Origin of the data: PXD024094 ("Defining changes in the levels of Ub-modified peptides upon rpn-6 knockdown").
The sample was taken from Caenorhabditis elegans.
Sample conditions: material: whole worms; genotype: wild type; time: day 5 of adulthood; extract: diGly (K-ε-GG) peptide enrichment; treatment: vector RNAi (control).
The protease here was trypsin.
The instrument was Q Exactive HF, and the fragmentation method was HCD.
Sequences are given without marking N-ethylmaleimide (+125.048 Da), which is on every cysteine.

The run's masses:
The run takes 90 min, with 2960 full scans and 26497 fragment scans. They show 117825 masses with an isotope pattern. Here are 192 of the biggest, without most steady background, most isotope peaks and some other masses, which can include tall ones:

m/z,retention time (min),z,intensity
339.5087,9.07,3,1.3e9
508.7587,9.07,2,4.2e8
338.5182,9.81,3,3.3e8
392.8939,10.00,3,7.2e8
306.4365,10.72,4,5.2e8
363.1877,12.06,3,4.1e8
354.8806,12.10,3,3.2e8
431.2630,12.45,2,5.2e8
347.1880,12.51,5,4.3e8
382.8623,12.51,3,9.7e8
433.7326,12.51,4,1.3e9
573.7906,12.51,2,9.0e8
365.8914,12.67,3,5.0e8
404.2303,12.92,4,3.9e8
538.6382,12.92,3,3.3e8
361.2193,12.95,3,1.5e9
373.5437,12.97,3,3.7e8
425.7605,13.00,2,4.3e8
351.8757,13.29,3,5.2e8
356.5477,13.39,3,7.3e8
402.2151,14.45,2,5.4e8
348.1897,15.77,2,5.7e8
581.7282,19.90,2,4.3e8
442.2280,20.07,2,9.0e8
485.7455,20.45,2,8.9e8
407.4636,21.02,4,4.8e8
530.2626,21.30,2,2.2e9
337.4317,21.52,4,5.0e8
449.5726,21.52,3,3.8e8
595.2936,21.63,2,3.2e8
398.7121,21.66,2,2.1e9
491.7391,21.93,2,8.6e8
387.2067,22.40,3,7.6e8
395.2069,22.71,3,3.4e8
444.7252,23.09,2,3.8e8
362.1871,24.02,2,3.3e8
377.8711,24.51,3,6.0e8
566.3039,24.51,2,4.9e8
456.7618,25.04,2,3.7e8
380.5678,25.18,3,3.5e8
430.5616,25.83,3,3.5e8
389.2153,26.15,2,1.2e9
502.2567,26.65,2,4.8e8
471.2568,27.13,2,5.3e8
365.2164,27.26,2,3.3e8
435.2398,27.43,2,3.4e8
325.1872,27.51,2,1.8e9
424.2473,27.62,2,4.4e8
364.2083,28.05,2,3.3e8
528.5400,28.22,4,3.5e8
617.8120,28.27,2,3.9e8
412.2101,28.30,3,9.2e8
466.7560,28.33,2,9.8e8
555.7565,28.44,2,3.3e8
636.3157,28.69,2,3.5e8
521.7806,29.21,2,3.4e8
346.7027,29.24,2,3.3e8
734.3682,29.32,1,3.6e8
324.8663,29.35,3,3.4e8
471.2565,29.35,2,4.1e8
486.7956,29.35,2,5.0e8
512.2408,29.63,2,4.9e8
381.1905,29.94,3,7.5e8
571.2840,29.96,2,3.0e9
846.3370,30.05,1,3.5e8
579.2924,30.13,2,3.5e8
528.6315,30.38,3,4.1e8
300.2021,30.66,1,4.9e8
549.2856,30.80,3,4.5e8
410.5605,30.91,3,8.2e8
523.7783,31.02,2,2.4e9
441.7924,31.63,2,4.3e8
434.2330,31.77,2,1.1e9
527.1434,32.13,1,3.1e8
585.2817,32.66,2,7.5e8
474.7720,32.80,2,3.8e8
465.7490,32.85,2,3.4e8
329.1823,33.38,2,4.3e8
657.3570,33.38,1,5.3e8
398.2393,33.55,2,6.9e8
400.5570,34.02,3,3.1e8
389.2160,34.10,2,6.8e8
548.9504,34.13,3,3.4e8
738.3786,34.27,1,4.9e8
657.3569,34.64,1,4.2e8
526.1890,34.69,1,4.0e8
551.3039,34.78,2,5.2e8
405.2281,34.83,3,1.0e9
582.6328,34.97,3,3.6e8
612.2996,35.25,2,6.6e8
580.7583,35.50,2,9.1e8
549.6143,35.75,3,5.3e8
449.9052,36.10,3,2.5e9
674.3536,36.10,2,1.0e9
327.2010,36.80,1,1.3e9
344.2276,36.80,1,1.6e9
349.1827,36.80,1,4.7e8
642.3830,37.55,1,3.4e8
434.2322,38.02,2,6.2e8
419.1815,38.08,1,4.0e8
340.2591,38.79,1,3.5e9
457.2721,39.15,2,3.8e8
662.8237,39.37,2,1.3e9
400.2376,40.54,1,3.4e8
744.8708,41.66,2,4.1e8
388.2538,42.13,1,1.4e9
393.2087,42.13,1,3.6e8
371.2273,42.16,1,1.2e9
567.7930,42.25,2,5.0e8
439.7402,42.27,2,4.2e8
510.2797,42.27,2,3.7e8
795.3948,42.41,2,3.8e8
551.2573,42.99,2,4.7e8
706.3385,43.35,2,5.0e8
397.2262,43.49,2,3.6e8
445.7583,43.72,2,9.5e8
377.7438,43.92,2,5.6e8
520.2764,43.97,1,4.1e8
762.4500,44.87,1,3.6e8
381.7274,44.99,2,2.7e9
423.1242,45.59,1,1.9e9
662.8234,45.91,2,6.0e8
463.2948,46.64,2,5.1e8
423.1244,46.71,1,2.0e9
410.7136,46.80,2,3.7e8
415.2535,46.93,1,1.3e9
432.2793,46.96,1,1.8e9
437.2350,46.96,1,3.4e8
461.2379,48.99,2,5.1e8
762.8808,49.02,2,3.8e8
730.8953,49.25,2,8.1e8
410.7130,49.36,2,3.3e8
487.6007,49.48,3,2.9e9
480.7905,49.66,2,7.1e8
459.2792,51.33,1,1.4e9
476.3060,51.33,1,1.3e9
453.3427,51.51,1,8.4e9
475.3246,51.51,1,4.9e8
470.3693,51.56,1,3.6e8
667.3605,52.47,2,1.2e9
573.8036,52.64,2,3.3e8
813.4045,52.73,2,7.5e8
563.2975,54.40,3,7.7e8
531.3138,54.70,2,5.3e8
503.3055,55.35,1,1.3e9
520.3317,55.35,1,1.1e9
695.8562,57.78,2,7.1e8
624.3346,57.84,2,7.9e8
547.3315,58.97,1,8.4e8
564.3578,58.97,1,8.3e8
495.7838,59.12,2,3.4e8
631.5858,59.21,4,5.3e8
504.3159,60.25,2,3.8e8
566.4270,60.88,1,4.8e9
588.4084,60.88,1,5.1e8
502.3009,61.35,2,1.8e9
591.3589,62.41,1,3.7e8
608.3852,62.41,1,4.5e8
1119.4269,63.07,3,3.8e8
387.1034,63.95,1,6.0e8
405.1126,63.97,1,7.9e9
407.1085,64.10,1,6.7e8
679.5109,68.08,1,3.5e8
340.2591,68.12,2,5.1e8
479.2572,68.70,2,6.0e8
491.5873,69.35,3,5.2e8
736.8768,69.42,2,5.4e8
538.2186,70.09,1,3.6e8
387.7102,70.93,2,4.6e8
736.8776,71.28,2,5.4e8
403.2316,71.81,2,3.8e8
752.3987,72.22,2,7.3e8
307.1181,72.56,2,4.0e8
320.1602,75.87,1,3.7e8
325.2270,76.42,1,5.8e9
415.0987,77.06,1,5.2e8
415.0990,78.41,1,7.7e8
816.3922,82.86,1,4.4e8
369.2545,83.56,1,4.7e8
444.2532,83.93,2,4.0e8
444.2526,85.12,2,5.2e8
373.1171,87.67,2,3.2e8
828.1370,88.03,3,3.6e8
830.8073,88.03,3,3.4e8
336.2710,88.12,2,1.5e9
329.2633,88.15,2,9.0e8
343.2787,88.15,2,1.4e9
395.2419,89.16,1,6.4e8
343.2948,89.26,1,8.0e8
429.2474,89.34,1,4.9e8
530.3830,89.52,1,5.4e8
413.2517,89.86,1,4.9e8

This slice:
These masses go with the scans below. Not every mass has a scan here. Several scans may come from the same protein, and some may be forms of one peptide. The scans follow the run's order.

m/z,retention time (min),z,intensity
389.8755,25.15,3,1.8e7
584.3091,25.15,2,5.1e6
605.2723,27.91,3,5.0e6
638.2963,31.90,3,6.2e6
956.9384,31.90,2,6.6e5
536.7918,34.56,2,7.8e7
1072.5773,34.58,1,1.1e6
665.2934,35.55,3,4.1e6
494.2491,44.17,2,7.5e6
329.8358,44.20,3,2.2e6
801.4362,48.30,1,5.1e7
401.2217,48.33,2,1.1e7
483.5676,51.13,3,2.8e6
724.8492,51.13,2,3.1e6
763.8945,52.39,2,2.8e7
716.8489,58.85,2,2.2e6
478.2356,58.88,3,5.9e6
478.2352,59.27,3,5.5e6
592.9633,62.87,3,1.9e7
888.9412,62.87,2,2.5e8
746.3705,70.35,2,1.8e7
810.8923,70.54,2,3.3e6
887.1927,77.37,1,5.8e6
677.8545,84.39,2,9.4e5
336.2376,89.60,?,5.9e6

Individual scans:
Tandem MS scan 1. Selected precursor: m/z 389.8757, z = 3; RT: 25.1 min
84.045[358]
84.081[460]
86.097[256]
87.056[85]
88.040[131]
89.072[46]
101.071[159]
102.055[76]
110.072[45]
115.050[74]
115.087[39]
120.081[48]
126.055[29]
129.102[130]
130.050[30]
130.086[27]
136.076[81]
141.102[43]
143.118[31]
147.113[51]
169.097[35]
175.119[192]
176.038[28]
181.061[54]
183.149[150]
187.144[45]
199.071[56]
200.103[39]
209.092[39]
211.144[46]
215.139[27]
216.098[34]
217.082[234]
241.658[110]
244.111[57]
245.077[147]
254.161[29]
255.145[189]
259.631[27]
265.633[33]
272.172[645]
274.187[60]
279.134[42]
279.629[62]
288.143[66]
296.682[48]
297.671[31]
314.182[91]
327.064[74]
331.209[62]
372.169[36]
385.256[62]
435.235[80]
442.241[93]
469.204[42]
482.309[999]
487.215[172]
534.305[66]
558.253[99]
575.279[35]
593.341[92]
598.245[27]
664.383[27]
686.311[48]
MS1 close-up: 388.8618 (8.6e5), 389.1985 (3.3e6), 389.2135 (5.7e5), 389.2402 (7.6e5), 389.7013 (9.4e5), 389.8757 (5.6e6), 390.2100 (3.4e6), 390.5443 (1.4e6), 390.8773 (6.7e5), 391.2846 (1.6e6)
Best hit: DEK[GG]AQPIPR - confident, 99%
Source protein: Sodium: Neurotransmitter symporter Family (snf-1, O44752)
Peak annotations: [(482.309, "y4"), (272.172, "y2"), (84.045, "E-H2O immonium"), (86.097, "L/I immonium"), (217.082, "a2"), (175.119, "y1"), (255.145, "y2-NH3"), (487.215, "b3"), (101.071, "Q immonium"), (183.149, "internal PI-CO"), (245.077, "b2"), (88.040, "a1"), (241.658, "y4 2+"), (558.253, "b4"), (442.241, "internal K[GG]AQ"), (593.341, "y5-NH3"), (314.182, "internal K[GG]A"), (102.055, "E immonium"), (279.629, "b4 2+"), (385.256, "y3"), (244.111, "b3 2+"), (686.311, "b5"), (211.144, "internal PI"), (469.204, "b3-H2O"), (200.103, "internal AQ"), (254.161, "y2-H2O"), (664.383, "y6-NH3")]

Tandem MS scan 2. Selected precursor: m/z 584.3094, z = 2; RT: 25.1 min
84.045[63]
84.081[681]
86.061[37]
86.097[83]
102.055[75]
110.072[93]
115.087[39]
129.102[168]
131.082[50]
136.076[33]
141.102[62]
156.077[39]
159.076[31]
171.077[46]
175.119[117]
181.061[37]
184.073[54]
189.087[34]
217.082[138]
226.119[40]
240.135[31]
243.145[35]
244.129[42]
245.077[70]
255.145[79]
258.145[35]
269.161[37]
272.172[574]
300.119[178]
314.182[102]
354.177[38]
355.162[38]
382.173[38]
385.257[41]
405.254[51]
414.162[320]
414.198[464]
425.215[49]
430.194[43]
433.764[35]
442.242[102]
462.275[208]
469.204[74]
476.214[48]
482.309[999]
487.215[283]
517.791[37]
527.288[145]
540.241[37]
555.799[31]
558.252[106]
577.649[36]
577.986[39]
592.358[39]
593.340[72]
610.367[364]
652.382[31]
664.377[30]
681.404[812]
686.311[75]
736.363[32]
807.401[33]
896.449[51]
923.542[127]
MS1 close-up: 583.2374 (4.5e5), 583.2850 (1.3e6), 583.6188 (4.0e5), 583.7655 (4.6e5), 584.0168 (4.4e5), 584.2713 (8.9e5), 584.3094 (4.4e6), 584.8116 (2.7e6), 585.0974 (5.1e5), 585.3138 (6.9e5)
The same neutral mass as scan 1, at another charge and at about the same time. The peaks in common include that scan's b2, b3, b4, b5, y1, y2, y3 and y4.
Best hit: DEK[GG]AQPIPR - confident, 99%
Source protein: Sodium: Neurotransmitter symporter Family (snf-1, O44752)
Peak annotations: [(482.309, "y4"), (681.404, "y6"), (272.172, "y2"), (610.367, "y5"), (487.215, "b3"), (462.275, "y7 2+"), (217.082, "a2"), (923.542, "y7"), (175.119, "y1"), (558.252, "b4"), (314.182, "internal K[GG]A"), (442.242, "internal K[GG]AQ"), (86.097, "L/I immonium"), (255.145, "y2-NH3"), (686.311, "b5"), (102.055, "E immonium"), (469.204, "b3-H2O"), (593.340, "y5-NH3"), (245.077, "b2"), (84.045, "E-H2O immonium"), (896.449, "b7"), (385.257, "y3"), (226.119, "internal QP"), (540.241, "b4-H2O"), (517.791, "y8-H2O 2+"), (664.377, "y6-NH3")]

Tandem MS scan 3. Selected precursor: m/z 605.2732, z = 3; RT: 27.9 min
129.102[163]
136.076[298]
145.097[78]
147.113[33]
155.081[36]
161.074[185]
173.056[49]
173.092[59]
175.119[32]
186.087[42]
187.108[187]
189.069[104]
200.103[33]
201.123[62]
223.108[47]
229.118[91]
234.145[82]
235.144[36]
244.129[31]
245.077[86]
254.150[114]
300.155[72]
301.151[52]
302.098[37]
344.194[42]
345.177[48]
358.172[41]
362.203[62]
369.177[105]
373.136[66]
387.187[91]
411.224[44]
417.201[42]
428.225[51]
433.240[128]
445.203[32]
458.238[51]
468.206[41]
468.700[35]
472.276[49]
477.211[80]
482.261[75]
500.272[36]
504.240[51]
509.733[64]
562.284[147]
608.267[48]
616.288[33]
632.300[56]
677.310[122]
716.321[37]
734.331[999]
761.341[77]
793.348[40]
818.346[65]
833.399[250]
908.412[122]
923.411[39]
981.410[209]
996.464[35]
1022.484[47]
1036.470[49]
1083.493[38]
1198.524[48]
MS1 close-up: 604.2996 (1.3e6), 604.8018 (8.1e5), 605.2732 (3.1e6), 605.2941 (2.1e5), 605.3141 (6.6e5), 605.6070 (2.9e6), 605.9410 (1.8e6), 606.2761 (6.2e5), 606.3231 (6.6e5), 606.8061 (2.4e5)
Best hit: GMGQK[GG]DSYVGDEAQSK - confident, 99%
Source protein: Actin-1 (act-1, P0DM41) (or a close relative)
Peak annotations: [(734.331, "y7"), (136.076, "Y immonium"), (833.399, "y8"), (981.410, "b8"), (161.074, "a2"), (129.102, "y1-H2O"), (562.284, "y5"), (433.240, "y4"), (677.310, "y6"), (189.069, "b2"), (245.077, "internal DE"), (234.145, "y2"), (373.136, "internal GDEA"), (818.346, "b7"), (362.203, "y3"), (173.092, "y3-NH3 2+"), (428.225, "internal GQK[GG]"), (173.056, "internal GD"), (345.177, "y3-NH3"), (608.267, "internal K[GG]DSY"), (1198.524, "y11"), (186.087, "internal GQ"), (417.201, "y8 2+"), (344.194, "y3-H2O"), (358.172, "internal K[GG]D"), (1083.493, "y10"), (716.321, "y7-H2O"), (302.098, "internal GDE"), (996.464, "y9"), (200.103, "internal AQ"), (616.288, "b5"), (147.113, "y1"), (445.203, "internal K[GG]DS")]

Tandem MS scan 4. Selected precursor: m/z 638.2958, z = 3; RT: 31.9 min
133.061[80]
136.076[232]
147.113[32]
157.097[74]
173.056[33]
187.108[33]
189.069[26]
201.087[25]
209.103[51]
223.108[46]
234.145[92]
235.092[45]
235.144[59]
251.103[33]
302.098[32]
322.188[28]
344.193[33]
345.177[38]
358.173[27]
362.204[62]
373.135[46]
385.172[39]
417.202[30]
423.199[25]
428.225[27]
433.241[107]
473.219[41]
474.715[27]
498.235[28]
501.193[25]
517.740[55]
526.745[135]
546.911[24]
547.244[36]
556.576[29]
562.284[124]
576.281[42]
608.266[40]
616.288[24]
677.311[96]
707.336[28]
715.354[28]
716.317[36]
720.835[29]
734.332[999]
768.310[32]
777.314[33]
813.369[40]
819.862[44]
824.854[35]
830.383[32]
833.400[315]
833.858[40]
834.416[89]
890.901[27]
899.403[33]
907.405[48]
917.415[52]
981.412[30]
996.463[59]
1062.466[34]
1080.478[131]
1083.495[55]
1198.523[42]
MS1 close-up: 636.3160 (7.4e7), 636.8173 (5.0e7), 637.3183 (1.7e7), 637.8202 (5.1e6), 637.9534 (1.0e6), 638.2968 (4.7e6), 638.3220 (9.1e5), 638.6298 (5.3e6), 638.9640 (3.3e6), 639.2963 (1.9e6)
Against scan 3, this peptide measures about 99.07 Da heavier. Shared peaks include that scan's y5, y6, y7, y8, y8 2+, y9, y10 and y11. Moved by the same mass: that scan's b5 to 715.354 (b6 here), b7 to 917.415 (b8 here), b8 to 1080.478 (b9 here).
Best hit: VGMGQK[GG]DSYVGDEAQSK - confident, 99%
Source protein: Actin-1 (act-1, P0DM41) (or a close relative)
Peak annotations: [(734.332, "y7"), (833.400, "y8"), (136.076, "Y immonium"), (1080.478, "b9"), (562.284, "y5"), (433.241, "y4"), (677.311, "y6"), (234.145, "y2"), (157.097, "b2"), (362.204, "y3"), (996.463, "y9"), (1083.495, "y10"), (917.415, "b8"), (907.405, "y16 2+"), (223.108, "internal SY-CO"), (373.135, "internal GDEA"), (1198.523, "y11"), (473.219, "b5"), (813.369, "y14 2+"), (608.266, "internal K[GG]DSY"), (345.177, "y3-NH3"), (716.317, "y7-H2O"), (1062.466, "b9-H2O"), (899.403, "b8-H2O"), (251.103, "internal SY"), (344.193, "y3-H2O"), (173.056, "internal GD"), (302.098, "internal GDE"), (147.113, "y1"), (830.383, "b7"), (417.202, "y8 2+"), (720.835, "y12 2+"), (715.354, "b6"), (428.225, "internal GQK[GG]"), (358.173, "internal K[GG]D"), (189.069, "internal GM"), (201.087, "internal EA")]

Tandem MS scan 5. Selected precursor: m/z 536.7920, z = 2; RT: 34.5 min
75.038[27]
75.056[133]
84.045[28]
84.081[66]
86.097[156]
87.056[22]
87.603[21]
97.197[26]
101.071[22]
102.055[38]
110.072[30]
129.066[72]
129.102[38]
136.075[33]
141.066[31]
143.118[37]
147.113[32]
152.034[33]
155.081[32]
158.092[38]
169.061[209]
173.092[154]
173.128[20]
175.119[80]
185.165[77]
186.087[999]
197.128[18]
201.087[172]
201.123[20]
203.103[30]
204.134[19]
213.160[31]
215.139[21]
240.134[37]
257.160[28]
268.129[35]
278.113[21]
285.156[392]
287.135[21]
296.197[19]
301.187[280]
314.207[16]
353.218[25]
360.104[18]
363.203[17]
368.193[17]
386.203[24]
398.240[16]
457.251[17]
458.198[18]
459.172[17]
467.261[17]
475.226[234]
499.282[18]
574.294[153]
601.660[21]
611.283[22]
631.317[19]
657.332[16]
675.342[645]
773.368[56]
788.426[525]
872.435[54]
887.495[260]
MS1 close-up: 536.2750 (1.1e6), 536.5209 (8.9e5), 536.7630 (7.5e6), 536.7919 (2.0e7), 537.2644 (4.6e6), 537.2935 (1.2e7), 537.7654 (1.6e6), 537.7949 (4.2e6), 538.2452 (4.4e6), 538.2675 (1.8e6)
Best hit: GQVITVGNER - confident, 99%
Source protein: Actin-1 (act-1, P0DM41) (or a close relative)
Peak annotations: [(186.087, "b2"), (675.342, "y6"), (788.426, "y7"), (285.156, "b3"), (887.495, "y8"), (475.226, "y4"), (169.061, "b2-NH3"), (86.097, "L/I immonium"), (574.294, "y5"), (175.119, "y1"), (185.165, "internal VI-CO"), (158.092, "a2"), (102.055, "E immonium"), (268.129, "b3-NH3"), (213.160, "internal VI"), (257.160, "a3"), (84.045, "E-H2O immonium"), (386.203, "y7-NH3 2+"), (101.071, "Q immonium"), (87.056, "N immonium"), (215.139, "internal IT"), (287.135, "y2-NH3"), (201.123, "internal TV"), (173.128, "internal TV-CO"), (296.197, "internal VIT-H2O"), (197.128, "internal IT-H2O"), (458.198, "y4-NH3"), (314.207, "internal VIT"), (657.332, "y6-H2O"), (398.240, "b4")]

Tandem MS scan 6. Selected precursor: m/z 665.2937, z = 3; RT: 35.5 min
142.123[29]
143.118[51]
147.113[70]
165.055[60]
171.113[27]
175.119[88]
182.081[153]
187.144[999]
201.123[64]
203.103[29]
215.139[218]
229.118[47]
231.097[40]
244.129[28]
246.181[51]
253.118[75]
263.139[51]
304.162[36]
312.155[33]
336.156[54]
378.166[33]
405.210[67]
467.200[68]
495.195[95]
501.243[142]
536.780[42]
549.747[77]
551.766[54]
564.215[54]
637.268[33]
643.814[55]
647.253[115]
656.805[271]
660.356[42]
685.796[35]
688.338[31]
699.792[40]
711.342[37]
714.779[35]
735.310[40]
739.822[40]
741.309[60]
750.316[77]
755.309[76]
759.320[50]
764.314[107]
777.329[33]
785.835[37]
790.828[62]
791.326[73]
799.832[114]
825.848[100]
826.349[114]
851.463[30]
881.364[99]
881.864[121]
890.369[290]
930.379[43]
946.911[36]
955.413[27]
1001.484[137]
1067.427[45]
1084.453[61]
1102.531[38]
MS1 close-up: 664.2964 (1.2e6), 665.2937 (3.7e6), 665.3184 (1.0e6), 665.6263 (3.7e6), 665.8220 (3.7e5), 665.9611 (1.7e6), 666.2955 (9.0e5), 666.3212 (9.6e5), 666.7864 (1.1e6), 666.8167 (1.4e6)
Best hit: no reliable match

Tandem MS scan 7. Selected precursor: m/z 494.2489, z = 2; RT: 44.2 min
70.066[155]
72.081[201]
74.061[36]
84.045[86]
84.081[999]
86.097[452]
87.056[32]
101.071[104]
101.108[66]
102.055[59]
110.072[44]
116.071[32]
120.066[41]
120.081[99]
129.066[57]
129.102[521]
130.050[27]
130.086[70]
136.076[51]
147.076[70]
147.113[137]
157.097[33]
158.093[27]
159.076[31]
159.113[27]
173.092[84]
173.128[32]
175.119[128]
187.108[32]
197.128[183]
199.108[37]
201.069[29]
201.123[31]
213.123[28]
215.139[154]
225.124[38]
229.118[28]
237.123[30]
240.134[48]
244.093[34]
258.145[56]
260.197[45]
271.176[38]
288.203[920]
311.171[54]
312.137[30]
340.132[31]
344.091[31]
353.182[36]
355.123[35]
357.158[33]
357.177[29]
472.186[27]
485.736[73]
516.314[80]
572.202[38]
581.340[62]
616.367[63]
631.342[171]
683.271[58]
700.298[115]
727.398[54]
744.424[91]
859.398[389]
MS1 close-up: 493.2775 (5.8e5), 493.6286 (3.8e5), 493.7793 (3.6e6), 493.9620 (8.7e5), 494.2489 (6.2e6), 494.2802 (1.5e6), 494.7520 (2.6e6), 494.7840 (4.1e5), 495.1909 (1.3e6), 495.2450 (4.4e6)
Best hit: KCDIDIR - confident, 99%
Source protein: Actin-1 (act-1, P0DM41) (or a close relative)
Peak annotations: [(84.081, "K-NH3 immonium"), (288.203, "y2"), (86.097, "L/I immonium"), (859.398, "y6"), (631.342, "y5"), (175.119, "y1"), (700.298, "b5"), (516.314, "y4"), (485.736, "precursor-NH3 2+"), (101.108, "a1"), (683.271, "b5-NH3"), (271.176, "y2-NH3"), (572.202, "internal CDID"), (357.158, "b2"), (340.132, "b2-NH3"), (472.186, "b3"), (158.093, "y1-NH3")]

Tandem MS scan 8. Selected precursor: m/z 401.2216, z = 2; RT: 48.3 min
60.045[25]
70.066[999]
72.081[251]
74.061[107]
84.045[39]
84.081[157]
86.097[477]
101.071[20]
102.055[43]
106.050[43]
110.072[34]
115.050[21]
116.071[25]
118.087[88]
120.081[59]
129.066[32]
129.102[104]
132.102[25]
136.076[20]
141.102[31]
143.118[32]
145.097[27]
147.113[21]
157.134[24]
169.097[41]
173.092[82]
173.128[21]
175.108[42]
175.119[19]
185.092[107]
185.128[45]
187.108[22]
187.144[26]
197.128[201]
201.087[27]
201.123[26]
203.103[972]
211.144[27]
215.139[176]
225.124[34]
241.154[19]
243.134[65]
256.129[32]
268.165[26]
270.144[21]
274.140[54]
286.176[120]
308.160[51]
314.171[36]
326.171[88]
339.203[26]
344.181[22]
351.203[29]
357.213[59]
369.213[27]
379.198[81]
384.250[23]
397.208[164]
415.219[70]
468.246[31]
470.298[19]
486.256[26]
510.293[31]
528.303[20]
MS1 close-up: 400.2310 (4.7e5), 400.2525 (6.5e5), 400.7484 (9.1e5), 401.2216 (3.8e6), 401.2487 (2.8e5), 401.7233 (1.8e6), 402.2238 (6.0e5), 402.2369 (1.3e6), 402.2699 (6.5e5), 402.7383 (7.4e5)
Best hit: EITALAPS - confident, 99%
Source protein: Actin-1 (act-1, P0DM41) (or a close relative)
Peak annotations: [(70.066, "P immonium"), (203.103, "y2"), (86.097, "L/I immonium"), (215.139, "a2"), (397.208, "b4-H2O"), (286.176, "internal ITA"), (74.061, "T immonium"), (185.092, "y2-H2O"), (326.171, "b3-H2O"), (173.092, "internal TA"), (415.219, "b4"), (243.134, "b2"), (357.213, "internal TALA"), (274.140, "y3"), (185.128, "internal AL"), (102.055, "a1"), (106.050, "y1"), (169.097, "internal AP"), (84.045, "E-H2O immonium"), (225.124, "b2-H2O"), (256.129, "y3-H2O"), (141.102, "internal AP-CO"), (510.293, "b5-H2O"), (145.097, "internal TA-CO"), (369.213, "y4-H2O"), (268.165, "internal ITA-H2O"), (60.045, "S immonium"), (157.134, "internal AL-CO"), (344.181, "b3"), (528.303, "b5")]

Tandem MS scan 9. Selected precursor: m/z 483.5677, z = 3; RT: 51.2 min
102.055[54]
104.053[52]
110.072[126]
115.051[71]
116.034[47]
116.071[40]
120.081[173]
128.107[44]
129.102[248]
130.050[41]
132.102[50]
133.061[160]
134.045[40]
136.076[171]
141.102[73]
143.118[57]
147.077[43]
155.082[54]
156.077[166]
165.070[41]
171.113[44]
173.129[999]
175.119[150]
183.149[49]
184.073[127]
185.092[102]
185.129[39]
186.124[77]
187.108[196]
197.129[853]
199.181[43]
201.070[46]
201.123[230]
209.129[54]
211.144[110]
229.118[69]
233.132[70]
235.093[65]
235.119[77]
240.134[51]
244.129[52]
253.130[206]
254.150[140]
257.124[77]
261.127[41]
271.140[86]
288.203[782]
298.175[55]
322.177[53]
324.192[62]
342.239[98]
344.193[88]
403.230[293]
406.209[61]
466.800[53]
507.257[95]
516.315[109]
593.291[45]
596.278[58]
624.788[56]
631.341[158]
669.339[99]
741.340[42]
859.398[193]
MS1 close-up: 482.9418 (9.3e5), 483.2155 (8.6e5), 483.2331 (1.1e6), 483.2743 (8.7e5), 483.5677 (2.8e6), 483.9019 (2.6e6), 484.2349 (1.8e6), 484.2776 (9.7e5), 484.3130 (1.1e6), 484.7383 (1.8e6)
Against scan 7, the neutral mass is about 461.20 Da heavier. The peaks in common include scan 7's y1, y2, y4, y5 and y6.
Best hit: SIM[Oxidation]K[GG]CDIDIR - confident, 99%
Source protein: Actin-1 (act-1, P0DM41) (or a close relative)
Peak annotations: [(173.129, "a2"), (288.203, "y2"), (403.230, "y3"), (201.123, "b2"), (859.398, "y6"), (631.341, "y5"), (175.119, "y1"), (516.315, "y4"), (624.788, "y8 2+"), (104.053, "M immonium")]

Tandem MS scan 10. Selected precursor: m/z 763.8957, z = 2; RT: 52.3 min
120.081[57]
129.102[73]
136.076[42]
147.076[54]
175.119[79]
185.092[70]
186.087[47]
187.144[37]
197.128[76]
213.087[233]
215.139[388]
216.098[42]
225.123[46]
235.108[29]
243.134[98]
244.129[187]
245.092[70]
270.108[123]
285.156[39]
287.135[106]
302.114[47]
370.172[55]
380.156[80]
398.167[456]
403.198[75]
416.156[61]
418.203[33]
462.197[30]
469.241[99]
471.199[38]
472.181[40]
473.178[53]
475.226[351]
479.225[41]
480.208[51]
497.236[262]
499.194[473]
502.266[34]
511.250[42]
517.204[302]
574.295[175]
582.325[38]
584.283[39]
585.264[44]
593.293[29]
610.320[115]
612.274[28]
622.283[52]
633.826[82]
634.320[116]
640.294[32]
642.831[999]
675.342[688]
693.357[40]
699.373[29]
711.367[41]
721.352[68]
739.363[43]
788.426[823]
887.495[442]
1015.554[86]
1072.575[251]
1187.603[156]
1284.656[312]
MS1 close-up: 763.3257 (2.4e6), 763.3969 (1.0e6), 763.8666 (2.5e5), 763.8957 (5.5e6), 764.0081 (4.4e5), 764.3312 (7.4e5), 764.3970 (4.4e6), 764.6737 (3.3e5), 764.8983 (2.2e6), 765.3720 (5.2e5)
Against scan 5, this peptide measures about 454.21 Da heavier. The peaks in common include that scan's y1, y4, y5, y6, y7 and y8. Shifted by that mass: that scan's b2 to 640.294 (b6 here), b3 to 739.363 (b7 here).
Best hit: ELPDGQVITVGNER - confident, 99%
Source protein: Actin-1 (act-1, P0DM41) (or a close relative)
Peak annotations: [(642.831, "y12 2+"), (788.426, "y7"), (675.342, "y6"), (398.167, "internal PDGQ"), (887.495, "y8"), (215.139, "a2"), (475.226, "y4"), (1284.656, "y12"), (497.236, "internal PDGQV"), (1072.575, "y10"), (213.087, "internal PD"), (574.295, "y5"), (1187.603, "y11"), (270.108, "internal PDG"), (634.320, "y12-NH3 2+"), (610.320, "internal PDGQVI"), (287.135, "y2-NH3"), (243.134, "b2"), (1015.554, "y9"), (633.826, "y12-H2O 2+"), (175.119, "y1"), (185.092, "internal PD-CO"), (721.352, "b7-H2O"), (622.283, "b6-H2O"), (186.087, "internal GQ"), (225.123, "b2-H2O"), (739.363, "b7"), (711.367, "a7"), (285.156, "internal GQV"), (418.203, "y3"), (640.294, "b6"), (699.373, "y13 2+")]

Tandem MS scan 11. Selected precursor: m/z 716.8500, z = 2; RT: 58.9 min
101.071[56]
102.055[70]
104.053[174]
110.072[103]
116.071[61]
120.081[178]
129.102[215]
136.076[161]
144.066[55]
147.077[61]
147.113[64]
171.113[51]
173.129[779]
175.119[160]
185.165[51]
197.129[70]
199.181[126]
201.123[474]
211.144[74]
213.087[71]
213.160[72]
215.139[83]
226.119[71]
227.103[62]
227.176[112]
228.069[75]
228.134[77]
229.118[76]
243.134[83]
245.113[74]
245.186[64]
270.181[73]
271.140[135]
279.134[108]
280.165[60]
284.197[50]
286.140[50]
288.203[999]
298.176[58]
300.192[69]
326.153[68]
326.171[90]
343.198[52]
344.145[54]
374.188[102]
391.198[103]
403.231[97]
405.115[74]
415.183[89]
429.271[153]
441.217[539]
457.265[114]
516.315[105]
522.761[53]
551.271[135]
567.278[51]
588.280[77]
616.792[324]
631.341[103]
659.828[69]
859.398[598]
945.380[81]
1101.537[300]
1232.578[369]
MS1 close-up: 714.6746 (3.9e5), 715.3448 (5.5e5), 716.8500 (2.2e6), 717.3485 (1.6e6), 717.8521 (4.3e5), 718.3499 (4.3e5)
Compared with scan 9, this peptide measures about 16.00 Da lighter. The peaks in common include scan 9's b2, y1, y2, y3, y4, y5 and y6. Shifted by that mass, divided by the ion's charge: that scan's y8 2+ to 616.792.
Best hit: SIMK[GG]CDIDIR - confident, 99%
Source protein: Actin-1 (act-1, P0DM41) (or a close relative)
Peak annotations: [(288.203, "y2"), (173.129, "a2"), (859.398, "y6"), (201.123, "b2"), (1232.578, "y8"), (616.792, "y8 2+"), (1101.537, "y7"), (104.053, "M immonium"), (175.119, "y1"), (551.271, "y7 2+"), (516.315, "y4"), (631.341, "y5"), (374.188, "internal MK[GG]"), (403.231, "y3"), (229.118, "internal DI"), (344.145, "internal DID")]

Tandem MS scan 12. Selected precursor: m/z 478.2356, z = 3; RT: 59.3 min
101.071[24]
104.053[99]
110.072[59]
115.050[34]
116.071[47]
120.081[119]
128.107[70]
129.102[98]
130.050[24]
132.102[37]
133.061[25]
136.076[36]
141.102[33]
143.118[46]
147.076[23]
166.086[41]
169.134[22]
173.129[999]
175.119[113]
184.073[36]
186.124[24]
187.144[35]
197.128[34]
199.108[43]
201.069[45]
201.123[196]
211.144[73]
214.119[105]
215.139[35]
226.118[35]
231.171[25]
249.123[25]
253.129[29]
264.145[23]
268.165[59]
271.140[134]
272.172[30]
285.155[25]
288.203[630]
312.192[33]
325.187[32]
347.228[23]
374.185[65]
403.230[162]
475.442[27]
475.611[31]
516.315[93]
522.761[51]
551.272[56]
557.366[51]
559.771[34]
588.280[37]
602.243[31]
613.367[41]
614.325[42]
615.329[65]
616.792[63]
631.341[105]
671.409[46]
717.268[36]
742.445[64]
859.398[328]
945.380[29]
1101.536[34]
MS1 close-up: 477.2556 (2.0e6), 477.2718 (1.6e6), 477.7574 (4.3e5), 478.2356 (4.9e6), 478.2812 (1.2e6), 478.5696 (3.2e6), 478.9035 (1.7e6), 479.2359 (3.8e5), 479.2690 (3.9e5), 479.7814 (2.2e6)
Same neutral mass as scan 11, at another charge and at about the same time. The peaks in common include that scan's y2, y3, y4, y5, y6, y7, y7 2+ and y8 2+.
Best hit: SIMK[GG]CDIDIR - confident, 99%
Source protein: Actin-1 (act-1, P0DM41) (or a close relative)
Peak annotations: [(173.129, "a2"), (288.203, "y2"), (859.398, "y6"), (201.123, "b2"), (403.230, "y3"), (175.119, "y1"), (631.341, "y5"), (104.053, "M immonium"), (516.315, "y4"), (374.185, "internal MK[GG]"), (616.792, "y8 2+"), (551.272, "y7 2+"), (717.268, "internal MK[GG]CD"), (1101.536, "y7"), (602.243, "internal MK[GG]C")]

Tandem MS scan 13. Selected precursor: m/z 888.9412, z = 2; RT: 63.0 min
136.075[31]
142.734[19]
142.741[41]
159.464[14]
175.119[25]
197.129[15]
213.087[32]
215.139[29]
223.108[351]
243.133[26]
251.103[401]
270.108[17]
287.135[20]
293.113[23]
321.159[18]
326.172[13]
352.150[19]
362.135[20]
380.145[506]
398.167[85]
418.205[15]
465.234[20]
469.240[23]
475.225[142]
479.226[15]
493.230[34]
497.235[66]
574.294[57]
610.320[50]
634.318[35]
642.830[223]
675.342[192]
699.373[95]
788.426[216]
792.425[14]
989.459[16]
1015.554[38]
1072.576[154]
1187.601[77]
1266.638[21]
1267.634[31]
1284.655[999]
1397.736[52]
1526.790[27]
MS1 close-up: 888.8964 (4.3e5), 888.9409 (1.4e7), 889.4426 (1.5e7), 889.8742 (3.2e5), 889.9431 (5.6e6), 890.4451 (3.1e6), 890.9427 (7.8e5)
Compared with scan 10, the neutral mass is about 250.09 Da heavier. Recurring here: scan 10's y6, y7, y9, y10, y11, y12, y12 2+ and y13 2+. Shifted by that mass: scan 10's b2 to 493.230 (b4 here), b7 to 989.459 (b9 here).
Best hit: SYELPDGQVITVGNER - confident, 99%
Source protein: Actin-1 (act-1, P0DM41) (or a close relative)
Peak annotations: [(1284.655, "y12"), (380.145, "b3"), (251.103, "b2"), (223.108, "a2"), (642.830, "y12 2+"), (788.426, "y7"), (675.342, "y6"), (1072.576, "y10"), (475.225, "y4"), (699.373, "y13 2+"), (398.167, "internal PDGQ"), (1187.601, "y11"), (497.235, "internal PDGQV"), (574.294, "y5"), (1397.736, "y13"), (610.320, "internal PDGQVI"), (1015.554, "y9"), (634.318, "y12-NH3 2+"), (493.230, "b4"), (213.087, "internal PD"), (136.075, "Y immonium"), (1267.634, "y12-NH3"), (215.139, "internal IT"), (1526.790, "y14"), (243.133, "internal EL"), (175.119, "y1"), (293.113, "internal YE"), (1266.638, "y12-H2O"), (287.135, "y2-NH3"), (465.234, "a4"), (362.135, "b3-H2O"), (352.150, "a3"), (270.108, "internal PDG"), (989.459, "b9"), (418.205, "y3"), (197.129, "internal IT-H2O"), (326.172, "internal LPD")]

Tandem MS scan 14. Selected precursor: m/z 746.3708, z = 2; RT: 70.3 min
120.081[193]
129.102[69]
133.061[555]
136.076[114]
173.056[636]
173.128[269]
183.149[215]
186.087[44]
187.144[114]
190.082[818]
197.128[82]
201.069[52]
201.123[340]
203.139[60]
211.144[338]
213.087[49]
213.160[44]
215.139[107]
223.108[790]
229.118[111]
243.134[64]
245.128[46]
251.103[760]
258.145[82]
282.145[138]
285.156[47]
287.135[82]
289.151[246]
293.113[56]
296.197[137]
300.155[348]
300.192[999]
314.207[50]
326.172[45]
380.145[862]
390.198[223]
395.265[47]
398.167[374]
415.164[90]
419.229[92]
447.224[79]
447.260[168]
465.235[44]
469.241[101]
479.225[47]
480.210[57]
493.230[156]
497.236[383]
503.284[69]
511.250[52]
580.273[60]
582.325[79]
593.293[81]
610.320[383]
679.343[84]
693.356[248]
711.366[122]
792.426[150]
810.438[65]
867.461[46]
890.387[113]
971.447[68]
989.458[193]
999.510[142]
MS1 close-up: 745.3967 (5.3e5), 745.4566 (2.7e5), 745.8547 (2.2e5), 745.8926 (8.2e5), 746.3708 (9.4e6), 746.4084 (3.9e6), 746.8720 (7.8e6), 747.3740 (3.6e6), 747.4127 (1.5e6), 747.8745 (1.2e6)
Relative to scan 13, the neutral mass is about 285.14 Da lighter. The peaks in common include scan 13's b2, b3, b4 and b9. Shifted by that mass: that scan's y3 to 133.061 (y1 here), y4 to 190.082 (y2 here), y5 to 289.151 (y3 here), y6 to 390.198 (y4 here), y7 to 503.284 (y5 here).
Best hit: SYELPDGQVITVGN - confident, 99%
Source protein: Actin-1 (act-1, P0DM41) (or a close relative)
Peak annotations: [(380.145, "b3"), (190.082, "y2"), (223.108, "a2"), (251.103, "b2"), (173.056, "y2-NH3"), (133.061, "y1"), (610.320, "internal PDGQVI"), (497.236, "internal PDGQV"), (398.167, "internal PDGQ"), (201.123, "internal TV"), (211.144, "internal LP"), (173.128, "internal TV-CO"), (289.151, "y3"), (390.198, "y4"), (183.149, "internal LP-CO"), (989.458, "b9"), (493.230, "b4"), (999.510, "y10"), (296.197, "internal VIT-H2O"), (136.076, "Y immonium"), (187.144, "internal IT-CO"), (890.387, "b8"), (215.139, "internal IT"), (197.128, "internal IT-H2O"), (258.145, "internal TVG"), (503.284, "y5"), (971.447, "b9-H2O"), (243.134, "internal EL"), (293.113, "internal YE"), (314.207, "internal VIT"), (213.087, "internal PD"), (285.156, "internal GQV"), (326.172, "internal LPD"), (465.235, "a4"), (213.160, "internal VI"), (186.087, "internal GQ")]

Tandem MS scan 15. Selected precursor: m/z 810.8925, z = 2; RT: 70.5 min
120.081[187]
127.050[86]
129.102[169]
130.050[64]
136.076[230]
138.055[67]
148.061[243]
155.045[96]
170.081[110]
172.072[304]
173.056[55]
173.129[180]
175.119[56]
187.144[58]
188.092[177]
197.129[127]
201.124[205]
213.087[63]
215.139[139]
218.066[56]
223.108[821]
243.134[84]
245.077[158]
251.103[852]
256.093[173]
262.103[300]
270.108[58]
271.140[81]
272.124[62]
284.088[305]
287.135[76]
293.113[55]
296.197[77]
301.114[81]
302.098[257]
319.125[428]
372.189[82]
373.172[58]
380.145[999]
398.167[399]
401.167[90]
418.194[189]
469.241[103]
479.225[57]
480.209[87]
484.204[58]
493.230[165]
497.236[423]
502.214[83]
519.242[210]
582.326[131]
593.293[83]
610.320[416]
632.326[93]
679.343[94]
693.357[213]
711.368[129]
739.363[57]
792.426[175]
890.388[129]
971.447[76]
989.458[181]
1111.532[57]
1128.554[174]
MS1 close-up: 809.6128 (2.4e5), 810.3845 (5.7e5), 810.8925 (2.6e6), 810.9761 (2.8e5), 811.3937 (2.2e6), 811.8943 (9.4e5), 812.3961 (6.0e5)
Against scan 14, the neutral mass is about 129.04 Da heavier. Recurring here: that scan's b2, b3, b4, b8 and b9. Moved by the same mass: that scan's y1 to 262.103 (y2 here), y2 to 319.125 (y3 here), y3 to 418.194 (y4 here), y4 to 519.242 (y5 here), y5 to 632.326 (y6 here).
Best hit: SYELPDGQVITVGNE - confident, 99%
Source protein: Actin-1 (act-1, P0DM41) (or a close relative)
Peak annotations: [(380.145, "b3"), (251.103, "b2"), (223.108, "a2"), (319.125, "y3"), (497.236, "internal PDGQV"), (610.320, "internal PDGQVI"), (398.167, "internal PDGQ"), (172.072, "internal GN"), (262.103, "y2"), (302.098, "y3-NH3"), (148.061, "y1"), (136.076, "Y immonium"), (519.242, "y5"), (201.124, "internal TV"), (418.194, "y4"), (989.458, "b9"), (173.129, "internal TV-CO"), (1128.554, "y11"), (493.230, "b4"), (245.077, "y2-NH3"), (215.139, "internal IT"), (890.388, "b8"), (197.129, "internal IT-H2O"), (632.326, "y6"), (401.167, "y4-NH3"), (243.134, "internal EL"), (502.214, "y5-NH3"), (372.189, "internal TVGN"), (301.114, "y3-H2O"), (271.140, "internal VGN"), (971.447, "b9-H2O"), (130.050, "y1-H2O"), (213.087, "internal PD"), (270.108, "internal PDG"), (187.144, "internal IT-CO"), (1111.532, "y11-NH3"), (293.113, "internal YE"), (173.056, "internal DG")]

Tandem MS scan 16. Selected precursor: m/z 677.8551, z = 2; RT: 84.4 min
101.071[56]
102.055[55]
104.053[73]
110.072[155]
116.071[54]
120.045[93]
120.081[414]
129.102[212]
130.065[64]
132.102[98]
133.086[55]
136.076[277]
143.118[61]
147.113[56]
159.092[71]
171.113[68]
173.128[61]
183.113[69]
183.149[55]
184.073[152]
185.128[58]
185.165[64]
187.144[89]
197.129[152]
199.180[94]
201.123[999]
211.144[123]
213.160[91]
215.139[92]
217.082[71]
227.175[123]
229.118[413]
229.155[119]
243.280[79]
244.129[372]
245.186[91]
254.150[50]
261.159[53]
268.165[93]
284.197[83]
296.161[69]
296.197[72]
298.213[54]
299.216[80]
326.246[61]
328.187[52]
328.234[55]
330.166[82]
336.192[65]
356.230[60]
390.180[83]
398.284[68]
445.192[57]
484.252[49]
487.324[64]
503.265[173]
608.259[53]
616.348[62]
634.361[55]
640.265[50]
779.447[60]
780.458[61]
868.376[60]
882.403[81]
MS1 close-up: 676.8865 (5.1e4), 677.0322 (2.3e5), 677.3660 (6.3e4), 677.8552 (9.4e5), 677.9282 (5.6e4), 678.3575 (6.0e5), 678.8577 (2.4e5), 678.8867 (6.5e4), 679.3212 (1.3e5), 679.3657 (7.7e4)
Best hit: DLTDYLM[Oxidation]K[GG]IL - probable, 90%
Source protein: Actin-1 (act-1, P0DM41) (or a close relative)
Peak annotations: [(201.123, "a2"), (229.118, "b2"), (136.076, "Y immonium"), (503.265, "internal LM[Oxidation]K[GG]"), (227.175, "y2-H2O"), (132.102, "y1"), (245.186, "y2"), (330.166, "b3"), (104.053, "M immonium"), (487.324, "y3"), (616.348, "y4-H2O"), (868.376, "b7"), (445.192, "b4"), (634.361, "y4"), (608.259, "b5")]

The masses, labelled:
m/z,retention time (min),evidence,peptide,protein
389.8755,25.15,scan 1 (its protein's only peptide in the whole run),DEK[GG]AQPIPR,snf-1 (rests on one peptide)
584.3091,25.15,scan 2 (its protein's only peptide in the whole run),DEK[GG]AQPIPR,snf-1 (rests on one peptide)
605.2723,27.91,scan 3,GMGQK[GG]DSYVGDEAQSK,act-1 (or a close relative)
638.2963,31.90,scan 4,VGMGQK[GG]DSYVGDEAQSK,act-1 (or a close relative)
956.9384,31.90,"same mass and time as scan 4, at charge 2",VGMGQK[GG]DSYVGDEAQSK,act-1 (or a close relative)
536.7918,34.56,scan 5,GQVITVGNER,act-1 (or a close relative)
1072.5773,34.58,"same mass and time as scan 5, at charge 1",GQVITVGNER,act-1 (or a close relative)
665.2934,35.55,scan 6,unknown,-
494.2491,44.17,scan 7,KCDIDIR,act-1 (or a close relative)
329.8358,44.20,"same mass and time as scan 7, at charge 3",KCDIDIR,act-1 (or a close relative)
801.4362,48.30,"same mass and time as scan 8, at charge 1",EITALAPS,act-1 (or a close relative)
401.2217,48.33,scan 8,EITALAPS,act-1 (or a close relative)
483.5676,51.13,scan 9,SIM[Oxidation]K[GG]CDIDIR,act-1 (or a close relative)
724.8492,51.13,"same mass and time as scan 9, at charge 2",SIM[Oxidation]K[GG]CDIDIR,act-1 (or a close relative)
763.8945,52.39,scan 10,ELPDGQVITVGNER,act-1 (or a close relative)
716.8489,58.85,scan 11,SIMK[GG]CDIDIR,act-1 (or a close relative)
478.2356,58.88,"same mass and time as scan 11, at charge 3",SIMK[GG]CDIDIR,act-1 (or a close relative)
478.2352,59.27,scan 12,SIMK[GG]CDIDIR,act-1 (or a close relative)
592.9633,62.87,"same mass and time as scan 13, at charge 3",SYELPDGQVITVGNER,act-1 (or a close relative)
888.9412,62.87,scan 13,SYELPDGQVITVGNER,act-1 (or a close relative)
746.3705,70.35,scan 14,SYELPDGQVITVGN,act-1 (or a close relative)
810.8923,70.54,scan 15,SYELPDGQVITVGNE,act-1 (or a close relative)
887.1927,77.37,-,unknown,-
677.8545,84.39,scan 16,DLTDYLM[Oxidation]K[GG]IL,act-1 (or a close relative)
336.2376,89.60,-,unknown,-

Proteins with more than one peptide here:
- Scans 3, 4, 5, 7, 8, 9, 10, 11, 12, 13, 14, 15 and 16: 11 peptides of Actin-1 (act-1, P0DM41). These scans cover residues 46-62, 185-194, 240-255, 282-291 and 317-324 of its 376 residues. Each could also come from a close relative.